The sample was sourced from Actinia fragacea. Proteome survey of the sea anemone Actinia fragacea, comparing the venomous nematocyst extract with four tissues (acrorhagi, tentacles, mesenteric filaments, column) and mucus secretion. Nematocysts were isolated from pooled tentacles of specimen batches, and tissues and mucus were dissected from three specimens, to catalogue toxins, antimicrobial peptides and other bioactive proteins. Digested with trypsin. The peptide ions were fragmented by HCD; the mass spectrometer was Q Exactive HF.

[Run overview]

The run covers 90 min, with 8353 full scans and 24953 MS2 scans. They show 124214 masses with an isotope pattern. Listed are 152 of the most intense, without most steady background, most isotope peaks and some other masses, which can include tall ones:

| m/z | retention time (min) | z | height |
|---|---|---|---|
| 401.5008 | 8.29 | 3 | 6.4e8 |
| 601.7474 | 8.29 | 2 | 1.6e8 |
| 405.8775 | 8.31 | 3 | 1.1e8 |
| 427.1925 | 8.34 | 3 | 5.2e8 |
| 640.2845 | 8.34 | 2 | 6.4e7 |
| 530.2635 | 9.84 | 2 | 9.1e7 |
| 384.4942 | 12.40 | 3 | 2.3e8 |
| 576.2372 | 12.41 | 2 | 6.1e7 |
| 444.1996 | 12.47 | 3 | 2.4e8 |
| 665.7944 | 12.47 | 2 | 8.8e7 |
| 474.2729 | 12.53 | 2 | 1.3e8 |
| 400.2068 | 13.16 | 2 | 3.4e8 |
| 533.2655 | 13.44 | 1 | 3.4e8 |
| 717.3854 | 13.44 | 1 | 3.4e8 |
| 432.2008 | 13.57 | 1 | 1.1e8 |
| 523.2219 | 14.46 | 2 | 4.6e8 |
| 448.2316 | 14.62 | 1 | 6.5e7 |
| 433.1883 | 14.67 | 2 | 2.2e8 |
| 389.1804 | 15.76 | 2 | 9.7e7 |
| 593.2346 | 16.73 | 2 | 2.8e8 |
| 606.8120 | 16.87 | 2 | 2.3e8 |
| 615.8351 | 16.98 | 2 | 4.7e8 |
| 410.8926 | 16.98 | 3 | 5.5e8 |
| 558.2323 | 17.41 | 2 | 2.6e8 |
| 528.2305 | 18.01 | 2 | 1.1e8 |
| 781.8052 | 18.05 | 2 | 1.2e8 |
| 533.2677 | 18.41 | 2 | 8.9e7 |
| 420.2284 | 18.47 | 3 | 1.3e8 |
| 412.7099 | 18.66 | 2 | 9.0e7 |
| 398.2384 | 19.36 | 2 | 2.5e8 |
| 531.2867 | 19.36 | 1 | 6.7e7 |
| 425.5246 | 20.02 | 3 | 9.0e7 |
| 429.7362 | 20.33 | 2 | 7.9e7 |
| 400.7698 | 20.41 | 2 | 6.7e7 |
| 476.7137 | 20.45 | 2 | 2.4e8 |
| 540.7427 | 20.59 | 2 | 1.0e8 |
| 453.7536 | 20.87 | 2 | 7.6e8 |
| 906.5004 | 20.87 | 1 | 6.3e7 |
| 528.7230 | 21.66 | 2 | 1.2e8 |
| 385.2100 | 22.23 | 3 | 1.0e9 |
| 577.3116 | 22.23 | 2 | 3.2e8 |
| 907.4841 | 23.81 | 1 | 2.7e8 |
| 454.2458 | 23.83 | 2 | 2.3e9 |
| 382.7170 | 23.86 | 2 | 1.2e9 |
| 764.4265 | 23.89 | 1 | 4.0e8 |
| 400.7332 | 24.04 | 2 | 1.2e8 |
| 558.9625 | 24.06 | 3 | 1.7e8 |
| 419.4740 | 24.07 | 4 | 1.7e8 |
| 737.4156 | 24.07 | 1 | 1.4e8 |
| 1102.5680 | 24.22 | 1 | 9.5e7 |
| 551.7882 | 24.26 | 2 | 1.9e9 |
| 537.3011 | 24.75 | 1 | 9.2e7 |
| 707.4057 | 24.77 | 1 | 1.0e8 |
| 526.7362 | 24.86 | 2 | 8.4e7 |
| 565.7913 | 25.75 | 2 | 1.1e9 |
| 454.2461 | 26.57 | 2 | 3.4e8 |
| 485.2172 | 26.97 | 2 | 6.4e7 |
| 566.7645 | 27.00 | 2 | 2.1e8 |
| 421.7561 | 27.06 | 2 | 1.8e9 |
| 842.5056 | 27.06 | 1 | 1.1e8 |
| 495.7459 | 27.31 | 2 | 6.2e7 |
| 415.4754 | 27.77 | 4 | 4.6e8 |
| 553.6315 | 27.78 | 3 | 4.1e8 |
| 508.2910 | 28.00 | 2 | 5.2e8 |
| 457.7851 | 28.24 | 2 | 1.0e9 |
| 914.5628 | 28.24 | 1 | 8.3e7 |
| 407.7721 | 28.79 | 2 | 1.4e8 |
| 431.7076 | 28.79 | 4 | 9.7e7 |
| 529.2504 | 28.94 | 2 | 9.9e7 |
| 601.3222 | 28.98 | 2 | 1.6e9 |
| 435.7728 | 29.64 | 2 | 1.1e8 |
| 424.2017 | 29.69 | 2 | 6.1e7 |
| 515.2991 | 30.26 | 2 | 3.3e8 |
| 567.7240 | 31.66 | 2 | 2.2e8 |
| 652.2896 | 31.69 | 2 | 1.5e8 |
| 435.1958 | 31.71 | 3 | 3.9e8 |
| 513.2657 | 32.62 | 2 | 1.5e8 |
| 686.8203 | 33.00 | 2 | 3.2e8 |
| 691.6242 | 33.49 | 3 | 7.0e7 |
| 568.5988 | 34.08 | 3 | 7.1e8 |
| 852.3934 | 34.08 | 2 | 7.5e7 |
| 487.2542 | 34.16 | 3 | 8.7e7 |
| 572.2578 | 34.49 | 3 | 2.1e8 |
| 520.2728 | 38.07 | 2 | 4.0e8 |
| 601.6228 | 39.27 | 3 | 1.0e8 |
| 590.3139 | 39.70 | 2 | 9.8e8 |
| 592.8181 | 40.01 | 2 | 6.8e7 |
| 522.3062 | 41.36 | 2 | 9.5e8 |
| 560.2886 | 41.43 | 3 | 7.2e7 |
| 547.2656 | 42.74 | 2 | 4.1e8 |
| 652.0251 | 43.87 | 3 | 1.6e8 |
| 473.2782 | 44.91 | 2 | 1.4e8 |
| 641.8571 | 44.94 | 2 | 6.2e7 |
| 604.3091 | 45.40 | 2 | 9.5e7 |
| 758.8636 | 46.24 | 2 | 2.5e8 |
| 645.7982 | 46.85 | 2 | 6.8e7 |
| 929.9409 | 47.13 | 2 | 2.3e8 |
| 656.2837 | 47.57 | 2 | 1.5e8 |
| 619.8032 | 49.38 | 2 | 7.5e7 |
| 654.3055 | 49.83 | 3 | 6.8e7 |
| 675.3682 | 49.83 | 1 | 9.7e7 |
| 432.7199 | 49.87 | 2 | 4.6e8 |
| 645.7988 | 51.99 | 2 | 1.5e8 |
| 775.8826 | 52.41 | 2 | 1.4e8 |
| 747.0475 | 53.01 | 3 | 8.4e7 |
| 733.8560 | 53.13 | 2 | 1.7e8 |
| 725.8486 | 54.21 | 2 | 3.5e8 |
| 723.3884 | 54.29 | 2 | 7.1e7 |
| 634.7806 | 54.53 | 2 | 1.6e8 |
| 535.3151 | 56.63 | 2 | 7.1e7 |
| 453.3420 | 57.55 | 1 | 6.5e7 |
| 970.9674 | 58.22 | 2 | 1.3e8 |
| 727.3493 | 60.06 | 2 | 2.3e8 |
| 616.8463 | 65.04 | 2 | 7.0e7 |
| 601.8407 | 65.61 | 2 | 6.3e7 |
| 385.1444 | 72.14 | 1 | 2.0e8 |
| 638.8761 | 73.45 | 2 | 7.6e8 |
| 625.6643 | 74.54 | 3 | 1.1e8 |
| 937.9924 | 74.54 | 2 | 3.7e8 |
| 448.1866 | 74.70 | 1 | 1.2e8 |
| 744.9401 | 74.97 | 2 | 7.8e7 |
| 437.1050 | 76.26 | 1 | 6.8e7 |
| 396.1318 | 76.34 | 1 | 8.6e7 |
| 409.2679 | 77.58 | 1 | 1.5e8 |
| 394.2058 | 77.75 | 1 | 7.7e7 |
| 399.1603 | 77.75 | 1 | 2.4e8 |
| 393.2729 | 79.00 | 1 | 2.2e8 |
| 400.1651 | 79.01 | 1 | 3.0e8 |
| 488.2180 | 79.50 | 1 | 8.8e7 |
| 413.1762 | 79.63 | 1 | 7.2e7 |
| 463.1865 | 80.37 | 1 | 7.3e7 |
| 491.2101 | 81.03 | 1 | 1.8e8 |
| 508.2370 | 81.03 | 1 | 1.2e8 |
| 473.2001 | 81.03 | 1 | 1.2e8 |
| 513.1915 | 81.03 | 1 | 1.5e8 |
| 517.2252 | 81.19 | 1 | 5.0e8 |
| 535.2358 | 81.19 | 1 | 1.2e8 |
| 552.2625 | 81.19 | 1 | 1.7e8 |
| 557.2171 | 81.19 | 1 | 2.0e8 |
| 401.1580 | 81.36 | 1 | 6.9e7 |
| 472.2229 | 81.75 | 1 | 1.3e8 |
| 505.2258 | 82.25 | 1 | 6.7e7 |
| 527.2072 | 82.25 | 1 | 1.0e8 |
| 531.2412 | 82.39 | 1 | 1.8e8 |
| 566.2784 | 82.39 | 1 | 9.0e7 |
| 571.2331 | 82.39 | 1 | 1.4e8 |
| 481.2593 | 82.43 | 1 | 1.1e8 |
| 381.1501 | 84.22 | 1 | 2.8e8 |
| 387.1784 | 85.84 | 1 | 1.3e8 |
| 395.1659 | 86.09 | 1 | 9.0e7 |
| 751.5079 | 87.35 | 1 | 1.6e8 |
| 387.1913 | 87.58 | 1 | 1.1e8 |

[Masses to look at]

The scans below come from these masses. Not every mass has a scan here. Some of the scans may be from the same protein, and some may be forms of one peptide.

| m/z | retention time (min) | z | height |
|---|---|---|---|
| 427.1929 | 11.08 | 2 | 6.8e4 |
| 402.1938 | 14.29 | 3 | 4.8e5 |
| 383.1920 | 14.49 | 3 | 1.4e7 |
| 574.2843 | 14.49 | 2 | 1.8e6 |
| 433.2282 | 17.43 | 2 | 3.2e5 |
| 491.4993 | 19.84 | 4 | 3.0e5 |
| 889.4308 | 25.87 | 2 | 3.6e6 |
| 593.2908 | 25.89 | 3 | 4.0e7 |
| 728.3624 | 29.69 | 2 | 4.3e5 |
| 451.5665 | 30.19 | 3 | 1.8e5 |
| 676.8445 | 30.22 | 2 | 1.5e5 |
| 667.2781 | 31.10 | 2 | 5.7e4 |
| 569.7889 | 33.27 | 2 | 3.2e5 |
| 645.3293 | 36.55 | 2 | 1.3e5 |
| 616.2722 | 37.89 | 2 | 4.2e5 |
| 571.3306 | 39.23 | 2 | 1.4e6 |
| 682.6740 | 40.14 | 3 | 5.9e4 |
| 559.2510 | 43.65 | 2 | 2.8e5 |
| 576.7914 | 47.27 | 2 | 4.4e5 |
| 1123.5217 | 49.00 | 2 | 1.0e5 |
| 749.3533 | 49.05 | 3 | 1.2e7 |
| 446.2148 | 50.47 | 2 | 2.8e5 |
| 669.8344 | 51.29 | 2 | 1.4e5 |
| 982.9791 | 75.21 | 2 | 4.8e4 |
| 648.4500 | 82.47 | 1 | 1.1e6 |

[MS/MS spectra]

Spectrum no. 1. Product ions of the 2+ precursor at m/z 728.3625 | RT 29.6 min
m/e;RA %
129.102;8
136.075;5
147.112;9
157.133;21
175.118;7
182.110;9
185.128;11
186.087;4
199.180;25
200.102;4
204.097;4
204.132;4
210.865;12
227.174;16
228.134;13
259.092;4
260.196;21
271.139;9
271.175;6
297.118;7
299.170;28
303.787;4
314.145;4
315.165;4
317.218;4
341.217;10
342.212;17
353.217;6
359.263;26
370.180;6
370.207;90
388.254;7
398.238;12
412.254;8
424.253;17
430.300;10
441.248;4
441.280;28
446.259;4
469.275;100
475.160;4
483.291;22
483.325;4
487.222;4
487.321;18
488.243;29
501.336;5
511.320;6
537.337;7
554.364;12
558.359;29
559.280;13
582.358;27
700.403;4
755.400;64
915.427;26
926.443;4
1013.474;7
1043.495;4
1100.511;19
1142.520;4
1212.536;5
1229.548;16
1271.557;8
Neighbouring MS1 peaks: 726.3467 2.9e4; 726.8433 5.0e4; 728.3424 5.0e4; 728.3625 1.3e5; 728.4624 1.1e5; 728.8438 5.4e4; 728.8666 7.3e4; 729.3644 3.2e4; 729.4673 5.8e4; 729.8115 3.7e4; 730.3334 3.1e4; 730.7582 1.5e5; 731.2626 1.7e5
Best candidate: LLEGQC(+57.02)PVAPSER
Est. probability: 0.99
From: Trefoil factor 2-like (LOC116305200, A0A6P8IY78, Actinia tenebrosa)
Fragment matches: [(175.12, "y1"), (199.18, "a2"), (227.17, "b2"), (475.16, "internal-EGQC(+57.02)"), (488.24, "y4"), (559.28, "y5"), (755.40, "y7"), (915.43, "y8"), (1043.50, "y9"), (1100.51, "y10"), (1212.54, "y11-NH3"), (1229.55, "y11")]

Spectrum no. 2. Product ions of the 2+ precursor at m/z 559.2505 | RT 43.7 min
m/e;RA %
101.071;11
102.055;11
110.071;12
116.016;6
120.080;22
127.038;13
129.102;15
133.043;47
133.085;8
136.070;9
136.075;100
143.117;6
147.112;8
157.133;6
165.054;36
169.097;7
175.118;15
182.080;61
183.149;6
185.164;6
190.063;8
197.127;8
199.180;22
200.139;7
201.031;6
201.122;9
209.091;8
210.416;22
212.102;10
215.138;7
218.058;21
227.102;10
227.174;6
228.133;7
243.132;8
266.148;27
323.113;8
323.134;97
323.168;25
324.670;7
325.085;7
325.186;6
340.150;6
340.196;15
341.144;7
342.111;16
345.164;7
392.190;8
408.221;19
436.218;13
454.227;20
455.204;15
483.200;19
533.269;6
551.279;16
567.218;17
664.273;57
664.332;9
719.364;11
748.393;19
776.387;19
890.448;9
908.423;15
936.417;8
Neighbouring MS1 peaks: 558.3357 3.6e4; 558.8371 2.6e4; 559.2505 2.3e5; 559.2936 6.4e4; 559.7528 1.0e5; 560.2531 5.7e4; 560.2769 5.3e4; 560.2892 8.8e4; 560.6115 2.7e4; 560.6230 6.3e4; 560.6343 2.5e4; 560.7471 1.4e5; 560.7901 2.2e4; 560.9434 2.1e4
Best candidate: EPNLPPAGC(+57.02)Y
Est. probability: 0.99
From: Trefoil factor 2-like (LOC116305200, A0A6P8IY78, Actinia tenebrosa)
Fragment matches: [(102.06, "a1"), (133.04, "imm. C(cam)"), (136.08, "imm. Y"), (169.10, "internal-PA"), (182.08, "y1"), (190.06, "internal-GC(+57.02)-CO"), (200.14, "internal-NL-CO"), (209.09, "b2-H2O"), (212.10, "internal-PN"), (218.06, "internal-GC(+57.02)"), (227.10, "b2"), (228.13, "internal-NL"), (266.15, "internal-PPA"), (323.13, "b3-H2O"), (323.17, "internal-PPAG"), (325.19, "internal-PNL"), (341.14, "b3"), (342.11, "y2"), (436.22, "b4-H2O"), (454.23, "b4"), (483.20, "internal-PPAGC(+57.02)"), (533.27, "b5-H2O"), (551.28, "b5"), (567.22, "y5"), (664.27, "y6"), (719.36, "b7"), (748.39, "a8"), (776.39, "b8"), (908.42, "a9"), (936.42, "b9")]

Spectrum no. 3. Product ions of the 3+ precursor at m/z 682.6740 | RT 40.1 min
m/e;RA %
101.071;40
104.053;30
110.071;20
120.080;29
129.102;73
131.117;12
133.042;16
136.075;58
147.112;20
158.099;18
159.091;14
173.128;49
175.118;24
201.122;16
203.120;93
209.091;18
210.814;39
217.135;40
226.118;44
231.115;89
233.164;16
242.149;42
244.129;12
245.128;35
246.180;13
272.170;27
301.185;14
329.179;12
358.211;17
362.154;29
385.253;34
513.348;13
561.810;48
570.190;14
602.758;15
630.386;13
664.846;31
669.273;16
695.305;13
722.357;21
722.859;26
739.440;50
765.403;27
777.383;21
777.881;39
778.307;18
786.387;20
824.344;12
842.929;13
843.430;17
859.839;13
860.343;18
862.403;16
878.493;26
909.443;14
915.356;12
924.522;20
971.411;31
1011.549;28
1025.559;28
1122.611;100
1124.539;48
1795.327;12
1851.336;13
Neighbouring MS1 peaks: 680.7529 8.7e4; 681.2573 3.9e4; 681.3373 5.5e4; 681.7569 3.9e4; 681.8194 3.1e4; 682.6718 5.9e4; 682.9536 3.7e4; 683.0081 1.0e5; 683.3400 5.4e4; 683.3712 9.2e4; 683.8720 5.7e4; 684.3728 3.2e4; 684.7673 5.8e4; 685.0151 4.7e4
Best candidate: MVMIQDGPYSNAPEKPLR
Est. probability: 0.99
From: Far upstream element-binding protein 3-like isoform X1 (LOC116290080, A0A6P8H924, Actinia tenebrosa)
Fragment matches: [(101.07, "imm. Q"), (104.05, "imm. M"), (136.08, "imm. Y"), (175.12, "y1"), (203.12, "a2"), (231.12, "b2"), (362.15, "b3"), (385.25, "y3"), (513.35, "y4"), (664.85, "y12²⁺"), (722.36, "y13²⁺"), (722.86, "y13²⁺+i"), (739.44, "y6"), (777.38, "y14-H2O²⁺"), (777.88, "y14-NH3²⁺"), (786.39, "y14²⁺"), (842.93, "y15²⁺"), (843.43, "y15²⁺+i"), (924.52, "y8"), (1011.55, "y9")]

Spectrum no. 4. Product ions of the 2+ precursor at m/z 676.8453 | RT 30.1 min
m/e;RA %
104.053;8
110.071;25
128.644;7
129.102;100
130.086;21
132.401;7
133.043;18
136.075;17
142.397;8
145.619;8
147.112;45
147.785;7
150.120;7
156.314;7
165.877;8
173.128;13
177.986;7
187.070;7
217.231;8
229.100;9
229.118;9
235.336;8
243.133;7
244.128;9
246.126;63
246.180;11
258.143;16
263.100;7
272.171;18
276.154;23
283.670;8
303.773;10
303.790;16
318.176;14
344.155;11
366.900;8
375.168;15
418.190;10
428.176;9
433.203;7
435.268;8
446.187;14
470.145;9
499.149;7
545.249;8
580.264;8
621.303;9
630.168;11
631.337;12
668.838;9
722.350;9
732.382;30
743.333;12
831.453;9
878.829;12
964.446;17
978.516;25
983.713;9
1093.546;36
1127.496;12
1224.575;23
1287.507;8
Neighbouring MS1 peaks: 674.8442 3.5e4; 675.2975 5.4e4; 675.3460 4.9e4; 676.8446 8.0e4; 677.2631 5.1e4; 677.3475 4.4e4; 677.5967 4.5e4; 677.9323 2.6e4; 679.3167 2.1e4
Best candidate: KMDFVTNQIEK
Est. probability: 0.99
From: Prefoldin subunit 5-like isoform X1 (LOC116289090, A0A6P8HGW3, Actinia tenebrosa)
Fragment matches: [(104.05, "imm. M"), (129.10, "y1-H2O"), (130.09, "y1-NH3"), (147.11, "y1"), (258.14, "y2-H2O"), (276.15, "y2"), (344.16, "internal-TNQ"), (375.17, "b3"), (621.30, "b5"), (631.34, "y5"), (722.35, "b6"), (732.38, "y6"), (831.45, "y7"), (964.45, "b8"), (978.52, "y8"), (1093.55, "y9"), (1224.58, "y10")]

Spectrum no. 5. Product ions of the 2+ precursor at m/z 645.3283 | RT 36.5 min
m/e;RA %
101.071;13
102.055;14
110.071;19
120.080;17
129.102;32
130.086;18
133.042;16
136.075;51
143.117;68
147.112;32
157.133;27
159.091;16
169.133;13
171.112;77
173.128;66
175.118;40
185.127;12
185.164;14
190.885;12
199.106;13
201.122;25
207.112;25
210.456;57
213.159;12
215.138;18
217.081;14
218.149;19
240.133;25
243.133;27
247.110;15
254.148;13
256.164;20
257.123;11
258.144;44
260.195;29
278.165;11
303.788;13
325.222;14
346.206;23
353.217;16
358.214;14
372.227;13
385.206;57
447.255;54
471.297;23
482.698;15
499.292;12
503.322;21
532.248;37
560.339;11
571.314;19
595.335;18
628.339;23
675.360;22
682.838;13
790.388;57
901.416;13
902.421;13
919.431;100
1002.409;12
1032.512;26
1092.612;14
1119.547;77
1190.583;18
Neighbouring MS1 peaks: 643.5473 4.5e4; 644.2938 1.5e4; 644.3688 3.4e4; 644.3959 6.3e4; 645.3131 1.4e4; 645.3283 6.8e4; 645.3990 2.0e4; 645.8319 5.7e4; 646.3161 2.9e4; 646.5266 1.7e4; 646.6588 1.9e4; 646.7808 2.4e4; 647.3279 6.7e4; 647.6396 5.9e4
Best candidate: VASLEDDITQAK
Est. probability: 0.99
From: Leucine zipper transcription factor-like protein 1 (LOC116298142, A0A6P8IBW7, Actinia tenebrosa)
Fragment matches: [(101.07, "imm. Q"), (102.06, "imm. E"), (129.10, "y1-H2O"), (130.09, "y1-NH3"), (143.12, "a2"), (147.11, "y1"), (171.11, "b2"), (201.12, "y2-NH3"), (215.14, "internal-IT"), (218.15, "y2"), (240.13, "b3-H2O"), (243.13, "internal-LE"), (258.14, "b3"), (346.21, "y3"), (353.22, "b4-H2O"), (447.26, "y4"), (560.34, "y5"), (675.36, "y6"), (790.39, "y7"), (901.42, "y8-H2O"), (902.42, "y8-H2O+i"), (919.43, "y8"), (1032.51, "y9"), (1119.55, "y10"), (1190.58, "y11")]

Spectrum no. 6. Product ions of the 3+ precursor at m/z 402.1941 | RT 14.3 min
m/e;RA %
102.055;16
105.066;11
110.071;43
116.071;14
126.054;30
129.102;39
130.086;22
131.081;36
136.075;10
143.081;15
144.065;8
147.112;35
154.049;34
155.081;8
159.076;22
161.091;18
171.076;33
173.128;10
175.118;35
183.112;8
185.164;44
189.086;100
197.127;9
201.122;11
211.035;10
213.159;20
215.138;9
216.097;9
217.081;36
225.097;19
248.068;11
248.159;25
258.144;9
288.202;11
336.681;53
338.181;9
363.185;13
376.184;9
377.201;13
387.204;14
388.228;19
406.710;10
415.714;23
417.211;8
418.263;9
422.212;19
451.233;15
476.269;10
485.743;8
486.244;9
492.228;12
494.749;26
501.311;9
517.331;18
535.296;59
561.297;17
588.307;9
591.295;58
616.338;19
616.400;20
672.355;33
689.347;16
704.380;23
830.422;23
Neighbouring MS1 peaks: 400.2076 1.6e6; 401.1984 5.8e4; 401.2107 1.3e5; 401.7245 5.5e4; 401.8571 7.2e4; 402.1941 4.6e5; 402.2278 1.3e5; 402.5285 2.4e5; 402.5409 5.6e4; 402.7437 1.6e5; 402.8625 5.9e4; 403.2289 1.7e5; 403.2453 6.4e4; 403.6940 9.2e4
Best candidate: SESAGTHFNVR
Est. probability: 0.99
From: N-acetylgalactosamine kinase-like (LOC116295842, A0A6P8HWA6, Actinia tenebrosa)
Fragment matches: [(102.06, "imm. E"), (110.07, "imm. H"), (175.12, "y1"), (189.09, "a2"), (216.10, "internal-SAG"), (217.08, "b2"), (336.68, "y5²⁺"), (387.20, "y6²⁺"), (388.23, "y3"), (406.71, "y7-H2O²⁺"), (415.71, "y7²⁺"), (451.23, "y8²⁺"), (485.74, "y9-H2O²⁺"), (486.24, "y9-H2O²⁺+i"), (494.75, "y9²⁺"), (535.30, "y4"), (672.36, "y5"), (830.42, "y7")]

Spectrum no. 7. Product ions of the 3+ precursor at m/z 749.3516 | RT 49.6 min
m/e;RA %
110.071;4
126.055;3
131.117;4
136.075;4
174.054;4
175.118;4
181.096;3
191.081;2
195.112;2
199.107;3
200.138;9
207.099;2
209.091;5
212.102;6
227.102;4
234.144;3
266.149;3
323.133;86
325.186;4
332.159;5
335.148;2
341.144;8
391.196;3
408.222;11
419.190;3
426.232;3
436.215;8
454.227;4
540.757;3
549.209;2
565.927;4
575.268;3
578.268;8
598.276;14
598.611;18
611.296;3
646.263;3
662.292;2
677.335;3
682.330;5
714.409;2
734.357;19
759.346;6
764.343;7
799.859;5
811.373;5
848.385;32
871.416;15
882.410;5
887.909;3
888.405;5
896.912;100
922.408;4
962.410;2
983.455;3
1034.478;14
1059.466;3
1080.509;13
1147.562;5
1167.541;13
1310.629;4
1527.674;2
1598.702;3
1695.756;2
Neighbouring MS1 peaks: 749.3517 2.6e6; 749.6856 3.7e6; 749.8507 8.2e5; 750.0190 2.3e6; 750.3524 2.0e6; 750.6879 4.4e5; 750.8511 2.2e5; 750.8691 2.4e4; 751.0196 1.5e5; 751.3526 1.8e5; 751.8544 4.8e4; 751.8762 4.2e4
Relative to scan 2, the neutral mass is about 1128.55 Da heavier. Shared peaks include that scan's b2, b3 and b4. Moved by the same mass: scan 2's y1 to 1310.63 (y11 here), y5 to 1695.76 (y15 here).
Best candidate: EPNLPPAGC(+57.02)YIYHGVSGVC(+57.02)R
Est. probability: 0.99
From: Trefoil factor 2-like (LOC116305200, A0A6P8IY78, Actinia tenebrosa)
Fragment matches: [(110.07, "imm. H"), (136.08, "imm. Y"), (175.12, "y1"), (195.11, "internal-PP"), (199.11, "a2"), (209.09, "b2-H2O"), (212.10, "internal-PN"), (227.10, "b2"), (266.15, "internal-PPA"), (323.13, "b3-H2O"), (325.19, "internal-PNL"), (335.15, "y2"), (341.14, "b3"), (426.23, "a4"), (436.22, "y8²⁺"), (454.23, "b4"), (549.21, "internal-PAGC(+57.02)Y"), (578.27, "y5"), (646.26, "internal-PPAGC(+57.02)Y"), (662.29, "internal-PAGC(+57.02)YI"), (677.34, "y6"), (734.36, "y7"), (764.34, "y13²⁺"), (799.86, "y14²⁺"), (848.39, "y15²⁺"), (871.42, "y8"), (887.91, "y16-H2O²⁺"), (888.41, "y16-NH3²⁺"), (896.91, "y16²⁺"), (1034.48, "y9"), (1147.56, "y10"), (1310.63, "y11"), (1527.67, "y13"), (1598.70, "y14"), (1695.76, "y15")]

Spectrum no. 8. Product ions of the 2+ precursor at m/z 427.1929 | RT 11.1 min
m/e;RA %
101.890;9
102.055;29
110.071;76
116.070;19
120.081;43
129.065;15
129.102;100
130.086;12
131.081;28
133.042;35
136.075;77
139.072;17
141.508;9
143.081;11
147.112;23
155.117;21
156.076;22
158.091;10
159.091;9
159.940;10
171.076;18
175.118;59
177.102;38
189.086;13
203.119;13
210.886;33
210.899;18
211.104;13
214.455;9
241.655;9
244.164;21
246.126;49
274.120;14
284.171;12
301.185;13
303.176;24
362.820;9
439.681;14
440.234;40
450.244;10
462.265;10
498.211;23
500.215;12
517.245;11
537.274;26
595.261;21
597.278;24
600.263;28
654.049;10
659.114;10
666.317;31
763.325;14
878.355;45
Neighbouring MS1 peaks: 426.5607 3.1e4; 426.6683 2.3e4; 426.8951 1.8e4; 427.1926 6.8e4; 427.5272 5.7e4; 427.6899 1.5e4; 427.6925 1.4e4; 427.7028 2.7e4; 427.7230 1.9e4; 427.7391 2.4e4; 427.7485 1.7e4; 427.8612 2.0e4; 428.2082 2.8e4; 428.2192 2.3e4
Best candidate: no reliable match

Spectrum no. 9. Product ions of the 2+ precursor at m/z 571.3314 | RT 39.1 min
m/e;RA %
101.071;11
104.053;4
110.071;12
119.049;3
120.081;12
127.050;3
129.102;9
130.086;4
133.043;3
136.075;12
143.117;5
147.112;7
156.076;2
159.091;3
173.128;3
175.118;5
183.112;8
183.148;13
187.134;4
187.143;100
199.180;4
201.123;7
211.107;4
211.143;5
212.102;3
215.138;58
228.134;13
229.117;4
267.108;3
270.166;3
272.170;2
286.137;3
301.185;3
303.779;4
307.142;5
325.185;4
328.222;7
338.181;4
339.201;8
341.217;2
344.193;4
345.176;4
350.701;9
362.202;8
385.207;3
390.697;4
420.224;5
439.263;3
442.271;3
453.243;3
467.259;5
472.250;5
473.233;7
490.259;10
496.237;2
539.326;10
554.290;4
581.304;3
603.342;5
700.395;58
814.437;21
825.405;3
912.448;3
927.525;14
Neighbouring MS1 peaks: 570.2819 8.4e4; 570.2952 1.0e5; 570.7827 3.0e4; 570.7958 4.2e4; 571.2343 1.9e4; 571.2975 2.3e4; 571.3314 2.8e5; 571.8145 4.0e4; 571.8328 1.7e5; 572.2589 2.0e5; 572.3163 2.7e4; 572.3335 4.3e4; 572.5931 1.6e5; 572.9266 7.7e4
Best candidate: TLLNPLQQSK
Est. probability: 0.99
From: EGF and laminin G domain-containing protein-like (LOC116295432, A0A6P8HRT5, Actinia tenebrosa)
Fragment matches: [(101.07, "imm. Q"), (129.10, "y1-H2O"), (130.09, "y1-NH3"), (147.11, "y1"), (183.15, "internal-PL-CO"), (187.14, "a2"), (211.14, "internal-PL"), (212.10, "internal-NP"), (215.14, "b2"), (228.13, "internal-LN"), (325.19, "internal-LNP"), (328.22, "b3"), (339.20, "internal-PLQ"), (341.22, "internal-LLN"), (344.19, "y3-H2O"), (345.18, "y3-NH3"), (350.70, "y6²⁺"), (362.20, "y3"), (442.27, "b4"), (453.24, "internal-NPLQ"), (467.26, "internal-PLQQ"), (472.25, "y4-H2O"), (473.23, "y4-NH3"), (490.26, "y4"), (554.29, "internal-PLQQS"), (603.34, "y5"), (700.40, "y6"), (814.44, "y7"), (927.53, "y8")]

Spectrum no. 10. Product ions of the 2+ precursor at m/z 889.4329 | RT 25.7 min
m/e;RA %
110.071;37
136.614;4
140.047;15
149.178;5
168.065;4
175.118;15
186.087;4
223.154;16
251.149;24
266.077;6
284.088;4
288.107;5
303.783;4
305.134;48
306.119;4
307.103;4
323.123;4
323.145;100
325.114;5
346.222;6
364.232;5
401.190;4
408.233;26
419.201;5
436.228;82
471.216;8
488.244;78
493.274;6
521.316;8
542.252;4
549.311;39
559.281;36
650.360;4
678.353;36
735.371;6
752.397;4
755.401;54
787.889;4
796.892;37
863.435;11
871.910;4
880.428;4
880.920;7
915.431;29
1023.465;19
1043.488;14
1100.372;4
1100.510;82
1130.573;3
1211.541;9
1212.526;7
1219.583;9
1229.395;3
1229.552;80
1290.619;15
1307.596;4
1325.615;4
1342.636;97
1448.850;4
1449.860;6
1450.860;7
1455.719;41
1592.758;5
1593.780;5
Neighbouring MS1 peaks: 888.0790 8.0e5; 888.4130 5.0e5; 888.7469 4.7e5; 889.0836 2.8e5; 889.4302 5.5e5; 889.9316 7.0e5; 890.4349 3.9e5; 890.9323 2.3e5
Against scan 1, this peptide measures about 322.14 Da heavier. Shared peaks include scan 1's y1, y4, y5, y7, y8, y9, y10 and y11. Moved by the same mass: that scan's b2 to 549.31 (b5 here).
Best candidate: GQHLLEGQC(+57.02)PVAPSER
Est. probability: 0.99
From: Trefoil factor 2-like (LOC116305200, A0A6P8IY78, Actinia tenebrosa)
Fragment matches: [(110.07, "imm. H"), (175.12, "y1"), (186.09, "b2"), (223.15, "internal-HL-CO"), (251.15, "internal-HL"), (305.13, "b3-H2O"), (306.12, "b3-NH3"), (323.15, "b3"), (364.23, "internal-HLL"), (408.23, "a4"), (419.20, "b4-NH3"), (436.23, "b4"), (471.22, "y4-NH3"), (488.24, "y4"), (493.27, "internal-HLLE"), (521.32, "a5"), (542.25, "y5-NH3"), (549.31, "b5"), (559.28, "y5"), (650.36, "a6"), (678.35, "b6"), (735.37, "b7"), (755.40, "y7"), (787.89, "y14-H2O²⁺"), (796.89, "y14²⁺"), (863.44, "b8"), (880.43, "precursor-H2O²⁺"), (880.92, "precursor-NH3²⁺"), (915.43, "y8"), (1023.47, "b9"), (1043.49, "y9"), (1100.51, "y10"), (1211.54, "y11-H2O"), (1212.53, "y11-NH3"), (1219.58, "b11"), (1229.55, "y11"), (1290.62, "b12"), (1325.62, "y12-NH3"), (1342.64, "y12"), (1455.72, "y13")]

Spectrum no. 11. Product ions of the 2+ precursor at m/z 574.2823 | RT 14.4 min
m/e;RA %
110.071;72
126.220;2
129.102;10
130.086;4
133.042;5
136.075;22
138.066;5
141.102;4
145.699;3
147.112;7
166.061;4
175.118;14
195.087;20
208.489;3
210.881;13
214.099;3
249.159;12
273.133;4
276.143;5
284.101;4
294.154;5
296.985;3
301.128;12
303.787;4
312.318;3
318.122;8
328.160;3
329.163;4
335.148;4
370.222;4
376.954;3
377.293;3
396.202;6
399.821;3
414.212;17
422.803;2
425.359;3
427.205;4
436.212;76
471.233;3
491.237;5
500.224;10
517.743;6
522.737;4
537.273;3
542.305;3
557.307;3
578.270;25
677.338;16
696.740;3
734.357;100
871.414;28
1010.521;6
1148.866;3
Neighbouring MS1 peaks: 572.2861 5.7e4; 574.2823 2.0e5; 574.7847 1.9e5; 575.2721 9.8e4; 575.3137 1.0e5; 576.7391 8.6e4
Relative to scan 7, the neutral mass is about 1098.48 Da lighter. Shared peaks include that scan's y1, y2, y5, y6, y7, y8 and y8²⁺.
Best candidate: IYHGVSGVC(+57.02)R
Est. probability: 0.99
From: Trefoil factor 2-like (LOC116305200, A0A6P8IY78, Actinia tenebrosa)
Fragment matches: [(110.07, "imm. H"), (133.04, "imm. C(cam)"), (136.08, "imm. Y"), (175.12, "y1"), (195.09, "internal-HG"), (249.16, "a2"), (273.13, "internal-YH-CO"), (294.15, "internal-HGV"), (301.13, "internal-YH"), (318.12, "y2-NH3"), (335.15, "y2"), (396.20, "b3-H2O"), (414.21, "b3"), (427.21, "y8-H2O²⁺"), (436.21, "y8²⁺"), (471.23, "b4"), (491.24, "y4"), (517.74, "y9²⁺"), (578.27, "y5"), (677.34, "y6"), (734.36, "y7"), (871.41, "y8")]

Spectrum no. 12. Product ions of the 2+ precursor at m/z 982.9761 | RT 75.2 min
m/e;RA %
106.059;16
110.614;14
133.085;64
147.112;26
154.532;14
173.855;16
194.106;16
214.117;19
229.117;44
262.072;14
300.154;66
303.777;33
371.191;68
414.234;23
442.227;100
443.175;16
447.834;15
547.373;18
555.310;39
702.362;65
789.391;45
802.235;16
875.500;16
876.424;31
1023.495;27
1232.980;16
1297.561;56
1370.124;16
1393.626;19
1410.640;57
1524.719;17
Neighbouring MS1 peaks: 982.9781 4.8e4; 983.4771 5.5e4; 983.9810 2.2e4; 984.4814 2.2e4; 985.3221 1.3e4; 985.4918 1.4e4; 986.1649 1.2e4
Best candidate: DLAAAILNC(+57.02)FSSPSEEIK
Est. probability: 0.90
From: Cullin-associated NEDD8-dissociated protein 1-like isoform X1 (LOC116298808, A0A6P8I7D8, Actinia tenebrosa)
Fragment matches: [(147.11, "y1"), (214.12, "internal-AAA"), (229.12, "b2"), (300.15, "b3"), (371.19, "b4"), (414.23, "a5"), (442.23, "b5"), (443.18, "internal-PSEE"), (555.31, "b6"), (702.36, "y6"), (789.39, "y7"), (876.42, "y8"), (1023.50, "y9"), (1297.56, "y11"), (1393.63, "y12-NH3"), (1410.64, "y12")]

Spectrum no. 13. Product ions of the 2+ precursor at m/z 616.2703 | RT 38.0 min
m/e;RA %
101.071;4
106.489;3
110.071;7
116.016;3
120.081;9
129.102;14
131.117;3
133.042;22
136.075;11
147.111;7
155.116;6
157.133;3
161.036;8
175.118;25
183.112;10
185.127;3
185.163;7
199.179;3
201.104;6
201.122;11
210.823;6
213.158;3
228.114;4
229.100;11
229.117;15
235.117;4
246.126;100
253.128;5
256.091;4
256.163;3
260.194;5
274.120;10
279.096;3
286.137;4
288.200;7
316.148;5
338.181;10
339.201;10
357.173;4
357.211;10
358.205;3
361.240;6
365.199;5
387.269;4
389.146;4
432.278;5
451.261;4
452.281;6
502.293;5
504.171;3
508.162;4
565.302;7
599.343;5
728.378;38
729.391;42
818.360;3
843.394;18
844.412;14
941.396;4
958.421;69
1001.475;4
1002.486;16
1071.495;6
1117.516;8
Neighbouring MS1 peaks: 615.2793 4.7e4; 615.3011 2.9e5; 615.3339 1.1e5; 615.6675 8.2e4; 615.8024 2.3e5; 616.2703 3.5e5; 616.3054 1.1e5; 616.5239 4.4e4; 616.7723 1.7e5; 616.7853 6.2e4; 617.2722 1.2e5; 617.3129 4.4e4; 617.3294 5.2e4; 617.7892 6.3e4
Best candidate: C(+57.02)IDDYNIYR
Est. probability: 0.99
From: EGF and laminin G domain-containing protein-like (LOC116295432, A0A6P8HRT5, Actinia tenebrosa)
Fragment matches: [(133.04, "a1"), (136.08, "imm. Y"), (175.12, "y1"), (201.12, "internal-ID-CO"), (229.12, "internal-ID"), (246.13, "a2"), (274.12, "b2"), (279.10, "internal-DY"), (338.18, "y2"), (389.15, "b3"), (451.26, "y3"), (504.17, "b4"), (508.16, "internal-DDYN"), (565.30, "y4"), (728.38, "y5"), (843.39, "y6"), (941.40, "y7-NH3"), (958.42, "y7"), (1071.50, "y8")]

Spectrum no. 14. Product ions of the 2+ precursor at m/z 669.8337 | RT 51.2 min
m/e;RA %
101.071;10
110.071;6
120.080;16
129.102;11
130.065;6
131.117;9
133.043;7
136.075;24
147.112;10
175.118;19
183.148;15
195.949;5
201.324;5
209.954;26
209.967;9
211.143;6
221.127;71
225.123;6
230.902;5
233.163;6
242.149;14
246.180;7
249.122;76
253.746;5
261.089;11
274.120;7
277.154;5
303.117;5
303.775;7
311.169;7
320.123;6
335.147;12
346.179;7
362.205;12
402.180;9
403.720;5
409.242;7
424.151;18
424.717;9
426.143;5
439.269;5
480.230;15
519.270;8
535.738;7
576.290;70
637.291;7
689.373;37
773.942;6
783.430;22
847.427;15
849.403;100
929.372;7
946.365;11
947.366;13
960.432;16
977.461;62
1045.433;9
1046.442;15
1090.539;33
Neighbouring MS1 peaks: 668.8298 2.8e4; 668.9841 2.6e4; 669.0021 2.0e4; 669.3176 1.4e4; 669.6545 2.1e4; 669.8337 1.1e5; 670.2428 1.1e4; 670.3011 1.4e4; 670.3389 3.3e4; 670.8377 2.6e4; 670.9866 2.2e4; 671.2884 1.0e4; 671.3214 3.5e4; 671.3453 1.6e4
Best candidate: TFIQC(+57.02)IGAIC(+57.02)R
Est. probability: 0.99
From: Cullin-associated NEDD8-dissociated protein 1-like isoform X1 (LOC116298808, A0A6P8I7D8, Actinia tenebrosa)
Fragment matches: [(101.07, "imm. Q"), (120.08, "imm. F"), (133.04, "imm. C(cam)"), (175.12, "y1"), (221.13, "a2"), (242.15, "internal-IQ"), (249.12, "b2"), (274.12, "internal-C(+57.02)I"), (335.15, "y2"), (362.21, "b3"), (402.18, "internal-IQC(+57.02)"), (519.27, "y4"), (576.29, "y5"), (689.37, "y6"), (849.40, "y7"), (960.43, "y8-NH3"), (977.46, "y8"), (1090.54, "y9")]

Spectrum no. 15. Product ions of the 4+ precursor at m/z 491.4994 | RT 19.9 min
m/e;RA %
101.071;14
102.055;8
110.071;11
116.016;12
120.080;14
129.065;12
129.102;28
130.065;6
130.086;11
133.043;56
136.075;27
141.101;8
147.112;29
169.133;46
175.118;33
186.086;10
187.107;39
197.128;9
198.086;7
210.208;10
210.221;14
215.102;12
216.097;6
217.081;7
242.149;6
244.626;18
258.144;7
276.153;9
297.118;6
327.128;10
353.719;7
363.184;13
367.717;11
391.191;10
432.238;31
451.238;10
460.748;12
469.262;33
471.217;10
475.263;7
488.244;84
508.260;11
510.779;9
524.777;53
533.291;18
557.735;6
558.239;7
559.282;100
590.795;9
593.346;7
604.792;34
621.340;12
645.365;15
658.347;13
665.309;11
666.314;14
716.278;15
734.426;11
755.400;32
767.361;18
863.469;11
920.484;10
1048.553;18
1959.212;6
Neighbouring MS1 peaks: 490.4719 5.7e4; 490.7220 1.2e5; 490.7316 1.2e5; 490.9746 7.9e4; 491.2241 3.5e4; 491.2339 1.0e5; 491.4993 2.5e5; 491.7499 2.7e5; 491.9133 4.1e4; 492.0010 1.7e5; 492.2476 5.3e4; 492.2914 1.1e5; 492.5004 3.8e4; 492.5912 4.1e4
Compared with scan 10, the neutral mass is about 185.12 Da heavier. Shared peaks include that scan's y1, y4, y5 and y7. Shifted by that mass: scan 10's b3 to 508.26 (b4 here), b4 to 621.34 (b5 here), b5 to 734.43 (b6 here), b6 to 863.47 (b7 here), b7 to 920.48 (b8 here).
Best candidate: KGQH(+57.02)LLEGQC(+57.02)PVAPSER
Est. probability: 0.60
Close rivals: K(+57.02)GQHLLEGQC(+57.02)PVAPSER, 0.10
From: Trefoil factor 2-like (LOC116305200, A0A6P8IY78, Actinia tenebrosa), if the peptide is right
Fragment matches for the leading candidate: [(101.07, "imm. Q"), (102.06, "imm. E"), (110.07, "imm. H"), (133.04, "imm. C(cam)"), (169.13, "internal-PV-CO"), (175.12, "y1"), (186.09, "internal-GQ"), (197.13, "internal-PV"), (217.08, "internal-SE"), (244.63, "y4²⁺"), (367.72, "b6²⁺"), (391.19, "y3"), (432.24, "b7²⁺"), (460.75, "b8²⁺"), (471.22, "y4-NH3"), (488.24, "y4"), (508.26, "b4"), (524.78, "b9²⁺"), (559.28, "y5"), (593.35, "a5"), (604.79, "b10²⁺"), (621.34, "b5"), (658.35, "y6"), (734.43, "b6"), (755.40, "y7"), (863.47, "b7"), (920.48, "b8"), (1048.55, "b9")]

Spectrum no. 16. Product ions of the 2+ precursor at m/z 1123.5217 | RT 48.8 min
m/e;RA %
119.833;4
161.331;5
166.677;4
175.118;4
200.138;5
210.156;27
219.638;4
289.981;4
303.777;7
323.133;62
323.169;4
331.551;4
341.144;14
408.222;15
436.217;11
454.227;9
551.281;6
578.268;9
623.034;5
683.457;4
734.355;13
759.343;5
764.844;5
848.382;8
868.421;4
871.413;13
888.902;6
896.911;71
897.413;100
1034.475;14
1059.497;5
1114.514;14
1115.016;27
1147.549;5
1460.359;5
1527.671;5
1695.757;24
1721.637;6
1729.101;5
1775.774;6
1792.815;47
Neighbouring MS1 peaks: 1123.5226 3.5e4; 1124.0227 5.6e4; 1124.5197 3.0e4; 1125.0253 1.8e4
The same neutral mass as scan 7, in a different charge state. The peaks in common include that scan's y7, y8, y9, y10, y13, y15, y15²⁺ and y16²⁺.
Best candidate: EPNLPPAGC(+57.02)YIYHGVSGVC(+57.02)R
Est. probability: 0.99
From: Trefoil factor 2-like (LOC116305200, A0A6P8IY78, Actinia tenebrosa)
Fragment matches: [(175.12, "y1"), (323.13, "b3-H2O"), (323.17, "internal-PPAG"), (341.14, "b3"), (436.22, "b4-H2O"), (454.23, "b4"), (551.28, "b5"), (578.27, "y5"), (734.36, "y7"), (848.38, "y15²⁺"), (871.41, "y8"), (896.91, "y16²⁺"), (897.41, "y16²⁺+i"), (1034.48, "y9"), (1114.51, "precursor-H2O²⁺"), (1115.02, "precursor-NH3²⁺"), (1147.55, "y10"), (1527.67, "y13"), (1695.76, "y15"), (1775.77, "y16-NH3"), (1792.82, "y16")]

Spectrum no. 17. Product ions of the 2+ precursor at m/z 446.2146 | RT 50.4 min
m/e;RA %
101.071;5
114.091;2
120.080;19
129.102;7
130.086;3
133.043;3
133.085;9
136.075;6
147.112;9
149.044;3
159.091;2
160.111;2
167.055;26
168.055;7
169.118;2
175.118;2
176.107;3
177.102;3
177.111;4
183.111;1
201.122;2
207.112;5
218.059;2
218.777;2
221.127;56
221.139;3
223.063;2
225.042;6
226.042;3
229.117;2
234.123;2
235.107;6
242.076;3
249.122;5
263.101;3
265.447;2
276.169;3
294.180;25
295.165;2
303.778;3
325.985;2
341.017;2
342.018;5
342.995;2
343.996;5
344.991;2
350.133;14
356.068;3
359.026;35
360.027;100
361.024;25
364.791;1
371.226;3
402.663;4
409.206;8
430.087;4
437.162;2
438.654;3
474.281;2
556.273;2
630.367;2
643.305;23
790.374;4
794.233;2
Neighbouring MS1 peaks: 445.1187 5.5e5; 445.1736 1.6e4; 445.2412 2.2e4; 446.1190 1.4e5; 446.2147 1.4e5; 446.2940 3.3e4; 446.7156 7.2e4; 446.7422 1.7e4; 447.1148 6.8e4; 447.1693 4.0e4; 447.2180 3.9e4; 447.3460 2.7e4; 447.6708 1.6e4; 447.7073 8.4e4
Best candidate: TFSFDFK
Est. probability: 0.99
From: Biliverdin reductase A-like (LOC116290024, A0A6P8HCP8, Actinia tenebrosa)
Fragment matches: [(120.08, "imm. F"), (129.10, "y1-H2O"), (130.09, "y1-NH3"), (147.11, "y1"), (221.13, "a2"), (249.12, "b2"), (276.17, "y2-H2O"), (294.18, "y2"), (350.13, "internal-SFD"), (409.21, "y3"), (556.27, "y4"), (643.31, "y5"), (790.37, "y6")]

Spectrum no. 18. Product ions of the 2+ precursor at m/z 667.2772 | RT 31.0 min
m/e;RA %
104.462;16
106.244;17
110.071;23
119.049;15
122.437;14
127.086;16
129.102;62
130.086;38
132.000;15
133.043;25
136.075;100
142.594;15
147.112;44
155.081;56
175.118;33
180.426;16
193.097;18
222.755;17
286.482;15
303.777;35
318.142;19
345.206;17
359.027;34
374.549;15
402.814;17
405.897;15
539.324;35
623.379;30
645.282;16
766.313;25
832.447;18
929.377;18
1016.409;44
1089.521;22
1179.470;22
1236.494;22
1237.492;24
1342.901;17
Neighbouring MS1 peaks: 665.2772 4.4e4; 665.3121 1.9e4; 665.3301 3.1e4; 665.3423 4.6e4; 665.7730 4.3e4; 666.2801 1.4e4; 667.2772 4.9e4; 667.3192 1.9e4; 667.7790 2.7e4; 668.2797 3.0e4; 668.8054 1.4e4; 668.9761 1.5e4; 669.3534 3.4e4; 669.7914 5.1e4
Best candidate: PGYSYIC(+57.02)DAC(+57.02)K
Est. probability: 0.99
From: Uncharacterized protein LOC116297682 (LOC116297682, A0A6P8HZL6, Actinia tenebrosa)
Fragment matches: [(127.09, "a2"), (129.10, "y1-H2O"), (130.09, "y1-NH3"), (133.04, "imm. C(cam)"), (136.08, "imm. Y"), (147.11, "y1"), (155.08, "b2"), (318.14, "b3"), (766.31, "y6"), (929.38, "y7"), (1016.41, "y8"), (1179.47, "y9"), (1236.49, "y10"), (1237.49, "y10+i")]

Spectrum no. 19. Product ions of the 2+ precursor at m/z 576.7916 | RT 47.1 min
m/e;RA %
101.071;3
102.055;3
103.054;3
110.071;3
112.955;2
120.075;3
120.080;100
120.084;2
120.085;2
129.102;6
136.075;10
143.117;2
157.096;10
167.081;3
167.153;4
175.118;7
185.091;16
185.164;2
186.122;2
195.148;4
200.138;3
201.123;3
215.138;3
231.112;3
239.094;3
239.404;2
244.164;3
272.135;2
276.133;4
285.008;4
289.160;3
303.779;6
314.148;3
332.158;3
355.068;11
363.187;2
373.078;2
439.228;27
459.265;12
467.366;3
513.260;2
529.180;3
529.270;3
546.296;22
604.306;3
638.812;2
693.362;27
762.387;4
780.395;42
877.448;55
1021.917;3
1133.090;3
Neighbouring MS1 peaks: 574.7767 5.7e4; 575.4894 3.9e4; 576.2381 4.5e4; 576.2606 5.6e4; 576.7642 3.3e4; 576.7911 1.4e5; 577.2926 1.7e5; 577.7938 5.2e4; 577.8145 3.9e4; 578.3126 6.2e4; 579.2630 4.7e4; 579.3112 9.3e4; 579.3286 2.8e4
Best candidate: AGFPSFSGINR
Est. probability: 0.99
From: Biliverdin reductase A-like (LOC116290024, A0A6P8HCP8, Actinia tenebrosa)
Fragment matches: [(101.07, "a2"), (120.08, "imm. F"), (157.10, "internal-PS-CO"), (167.08, "internal-PS-H2O"), (175.12, "y1"), (185.09, "internal-PS"), (272.14, "y2-NH3"), (276.13, "b3"), (289.16, "y2"), (314.15, "internal-FPS-H2O"), (332.16, "internal-FPS"), (439.23, "y8²⁺"), (459.27, "y4"), (529.27, "y5-NH3"), (546.30, "y5"), (693.36, "y6"), (762.39, "y7-H2O"), (780.40, "y7"), (877.45, "y8")]

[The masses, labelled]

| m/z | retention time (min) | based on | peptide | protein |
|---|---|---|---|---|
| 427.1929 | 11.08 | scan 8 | not assigned | - |
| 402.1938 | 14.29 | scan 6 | SESAGTHFNVR | N-acetylgalactosamine kinase-like (A0A6P8HWA6) |
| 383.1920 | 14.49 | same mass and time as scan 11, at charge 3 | IYHGVSGVC(+57.02)R | Trefoil factor 2-like (A0A6P8IY78) |
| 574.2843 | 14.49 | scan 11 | IYHGVSGVC(+57.02)R | Trefoil factor 2-like (A0A6P8IY78) |
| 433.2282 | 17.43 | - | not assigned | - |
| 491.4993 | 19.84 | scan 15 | KGQH(+57.02)LLEGQC(+57.02)PVAPSER (uncertain) | Trefoil factor 2-like (A0A6P8IY78), if the peptide is right |
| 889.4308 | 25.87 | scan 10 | GQHLLEGQC(+57.02)PVAPSER | Trefoil factor 2-like (A0A6P8IY78) |
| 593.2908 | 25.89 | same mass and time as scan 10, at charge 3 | GQHLLEGQC(+57.02)PVAPSER | Trefoil factor 2-like (A0A6P8IY78) |
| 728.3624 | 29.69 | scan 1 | LLEGQC(+57.02)PVAPSER | Trefoil factor 2-like (A0A6P8IY78) |
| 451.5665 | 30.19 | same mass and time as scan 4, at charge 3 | KMDFVTNQIEK | Prefoldin subunit 5-like isoform X1 (A0A6P8HGW3) |
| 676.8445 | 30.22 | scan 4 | KMDFVTNQIEK | Prefoldin subunit 5-like isoform X1 (A0A6P8HGW3) |
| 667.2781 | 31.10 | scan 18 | PGYSYIC(+57.02)DAC(+57.02)K | Uncharacterized protein LOC116297682 (A0A6P8HZL6) |
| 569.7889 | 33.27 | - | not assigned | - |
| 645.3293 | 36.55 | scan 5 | VASLEDDITQAK | Leucine zipper transcription factor-like protein 1 (A0A6P8IBW7) |
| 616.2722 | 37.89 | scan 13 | C(+57.02)IDDYNIYR | EGF and laminin G domain-containing protein-like (A0A6P8HRT5) |
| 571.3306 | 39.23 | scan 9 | TLLNPLQQSK | EGF and laminin G domain-containing protein-like (A0A6P8HRT5) |
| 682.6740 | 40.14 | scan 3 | MVMIQDGPYSNAPEKPLR | Far upstream element-binding protein 3-like isoform X1 (A0A6P8H924) |
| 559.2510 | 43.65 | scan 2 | EPNLPPAGC(+57.02)Y | Trefoil factor 2-like (A0A6P8IY78) |
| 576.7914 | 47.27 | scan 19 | AGFPSFSGINR | Biliverdin reductase A-like (A0A6P8HCP8) |
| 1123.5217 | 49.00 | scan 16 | EPNLPPAGC(+57.02)YIYHGVSGVC(+57.02)R | Trefoil factor 2-like (A0A6P8IY78) |
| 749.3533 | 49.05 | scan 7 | EPNLPPAGC(+57.02)YIYHGVSGVC(+57.02)R | Trefoil factor 2-like (A0A6P8IY78) |
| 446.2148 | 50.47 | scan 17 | TFSFDFK | Biliverdin reductase A-like (A0A6P8HCP8) |
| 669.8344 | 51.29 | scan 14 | TFIQC(+57.02)IGAIC(+57.02)R | Cullin-associated NEDD8-dissociated protein 1-like isoform X1 (A0A6P8I7D8) |
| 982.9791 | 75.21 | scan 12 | DLAAAILNC(+57.02)FSSPSEEIK | Cullin-associated NEDD8-dissociated protein 1-like isoform X1 (A0A6P8I7D8) |
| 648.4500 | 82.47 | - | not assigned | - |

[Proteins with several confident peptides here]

- Scans 1, 2, 7, 10, 11 and 16: 5 peptides of Trefoil factor 2-like (LOC116305200, A0A6P8IY78, Actinia tenebrosa). These scans cover residues 75-90 and 123-142 of its 171 residues. Scan 15 may belong here too.
- Scans 9 and 13: 2 peptides of EGF and laminin G domain-containing protein-like (LOC116295432, A0A6P8HRT5, Actinia tenebrosa). These scans cover residues 755-764 and 831-839 of its 1158 residues.
- Scans 12 and 14: 2 peptides of Cullin-associated NEDD8-dissociated protein 1-like isoform X1 (LOC116298808, A0A6P8I7D8, Actinia tenebrosa). These scans cover residues 231-241 and 854-871 of its 1231 residues.
- Scans 17 and 19: 2 peptides of Biliverdin reductase A-like (LOC116290024, A0A6P8HCP8, Actinia tenebrosa). These scans cover residues 164-174 and 226-232 of its 313 residues.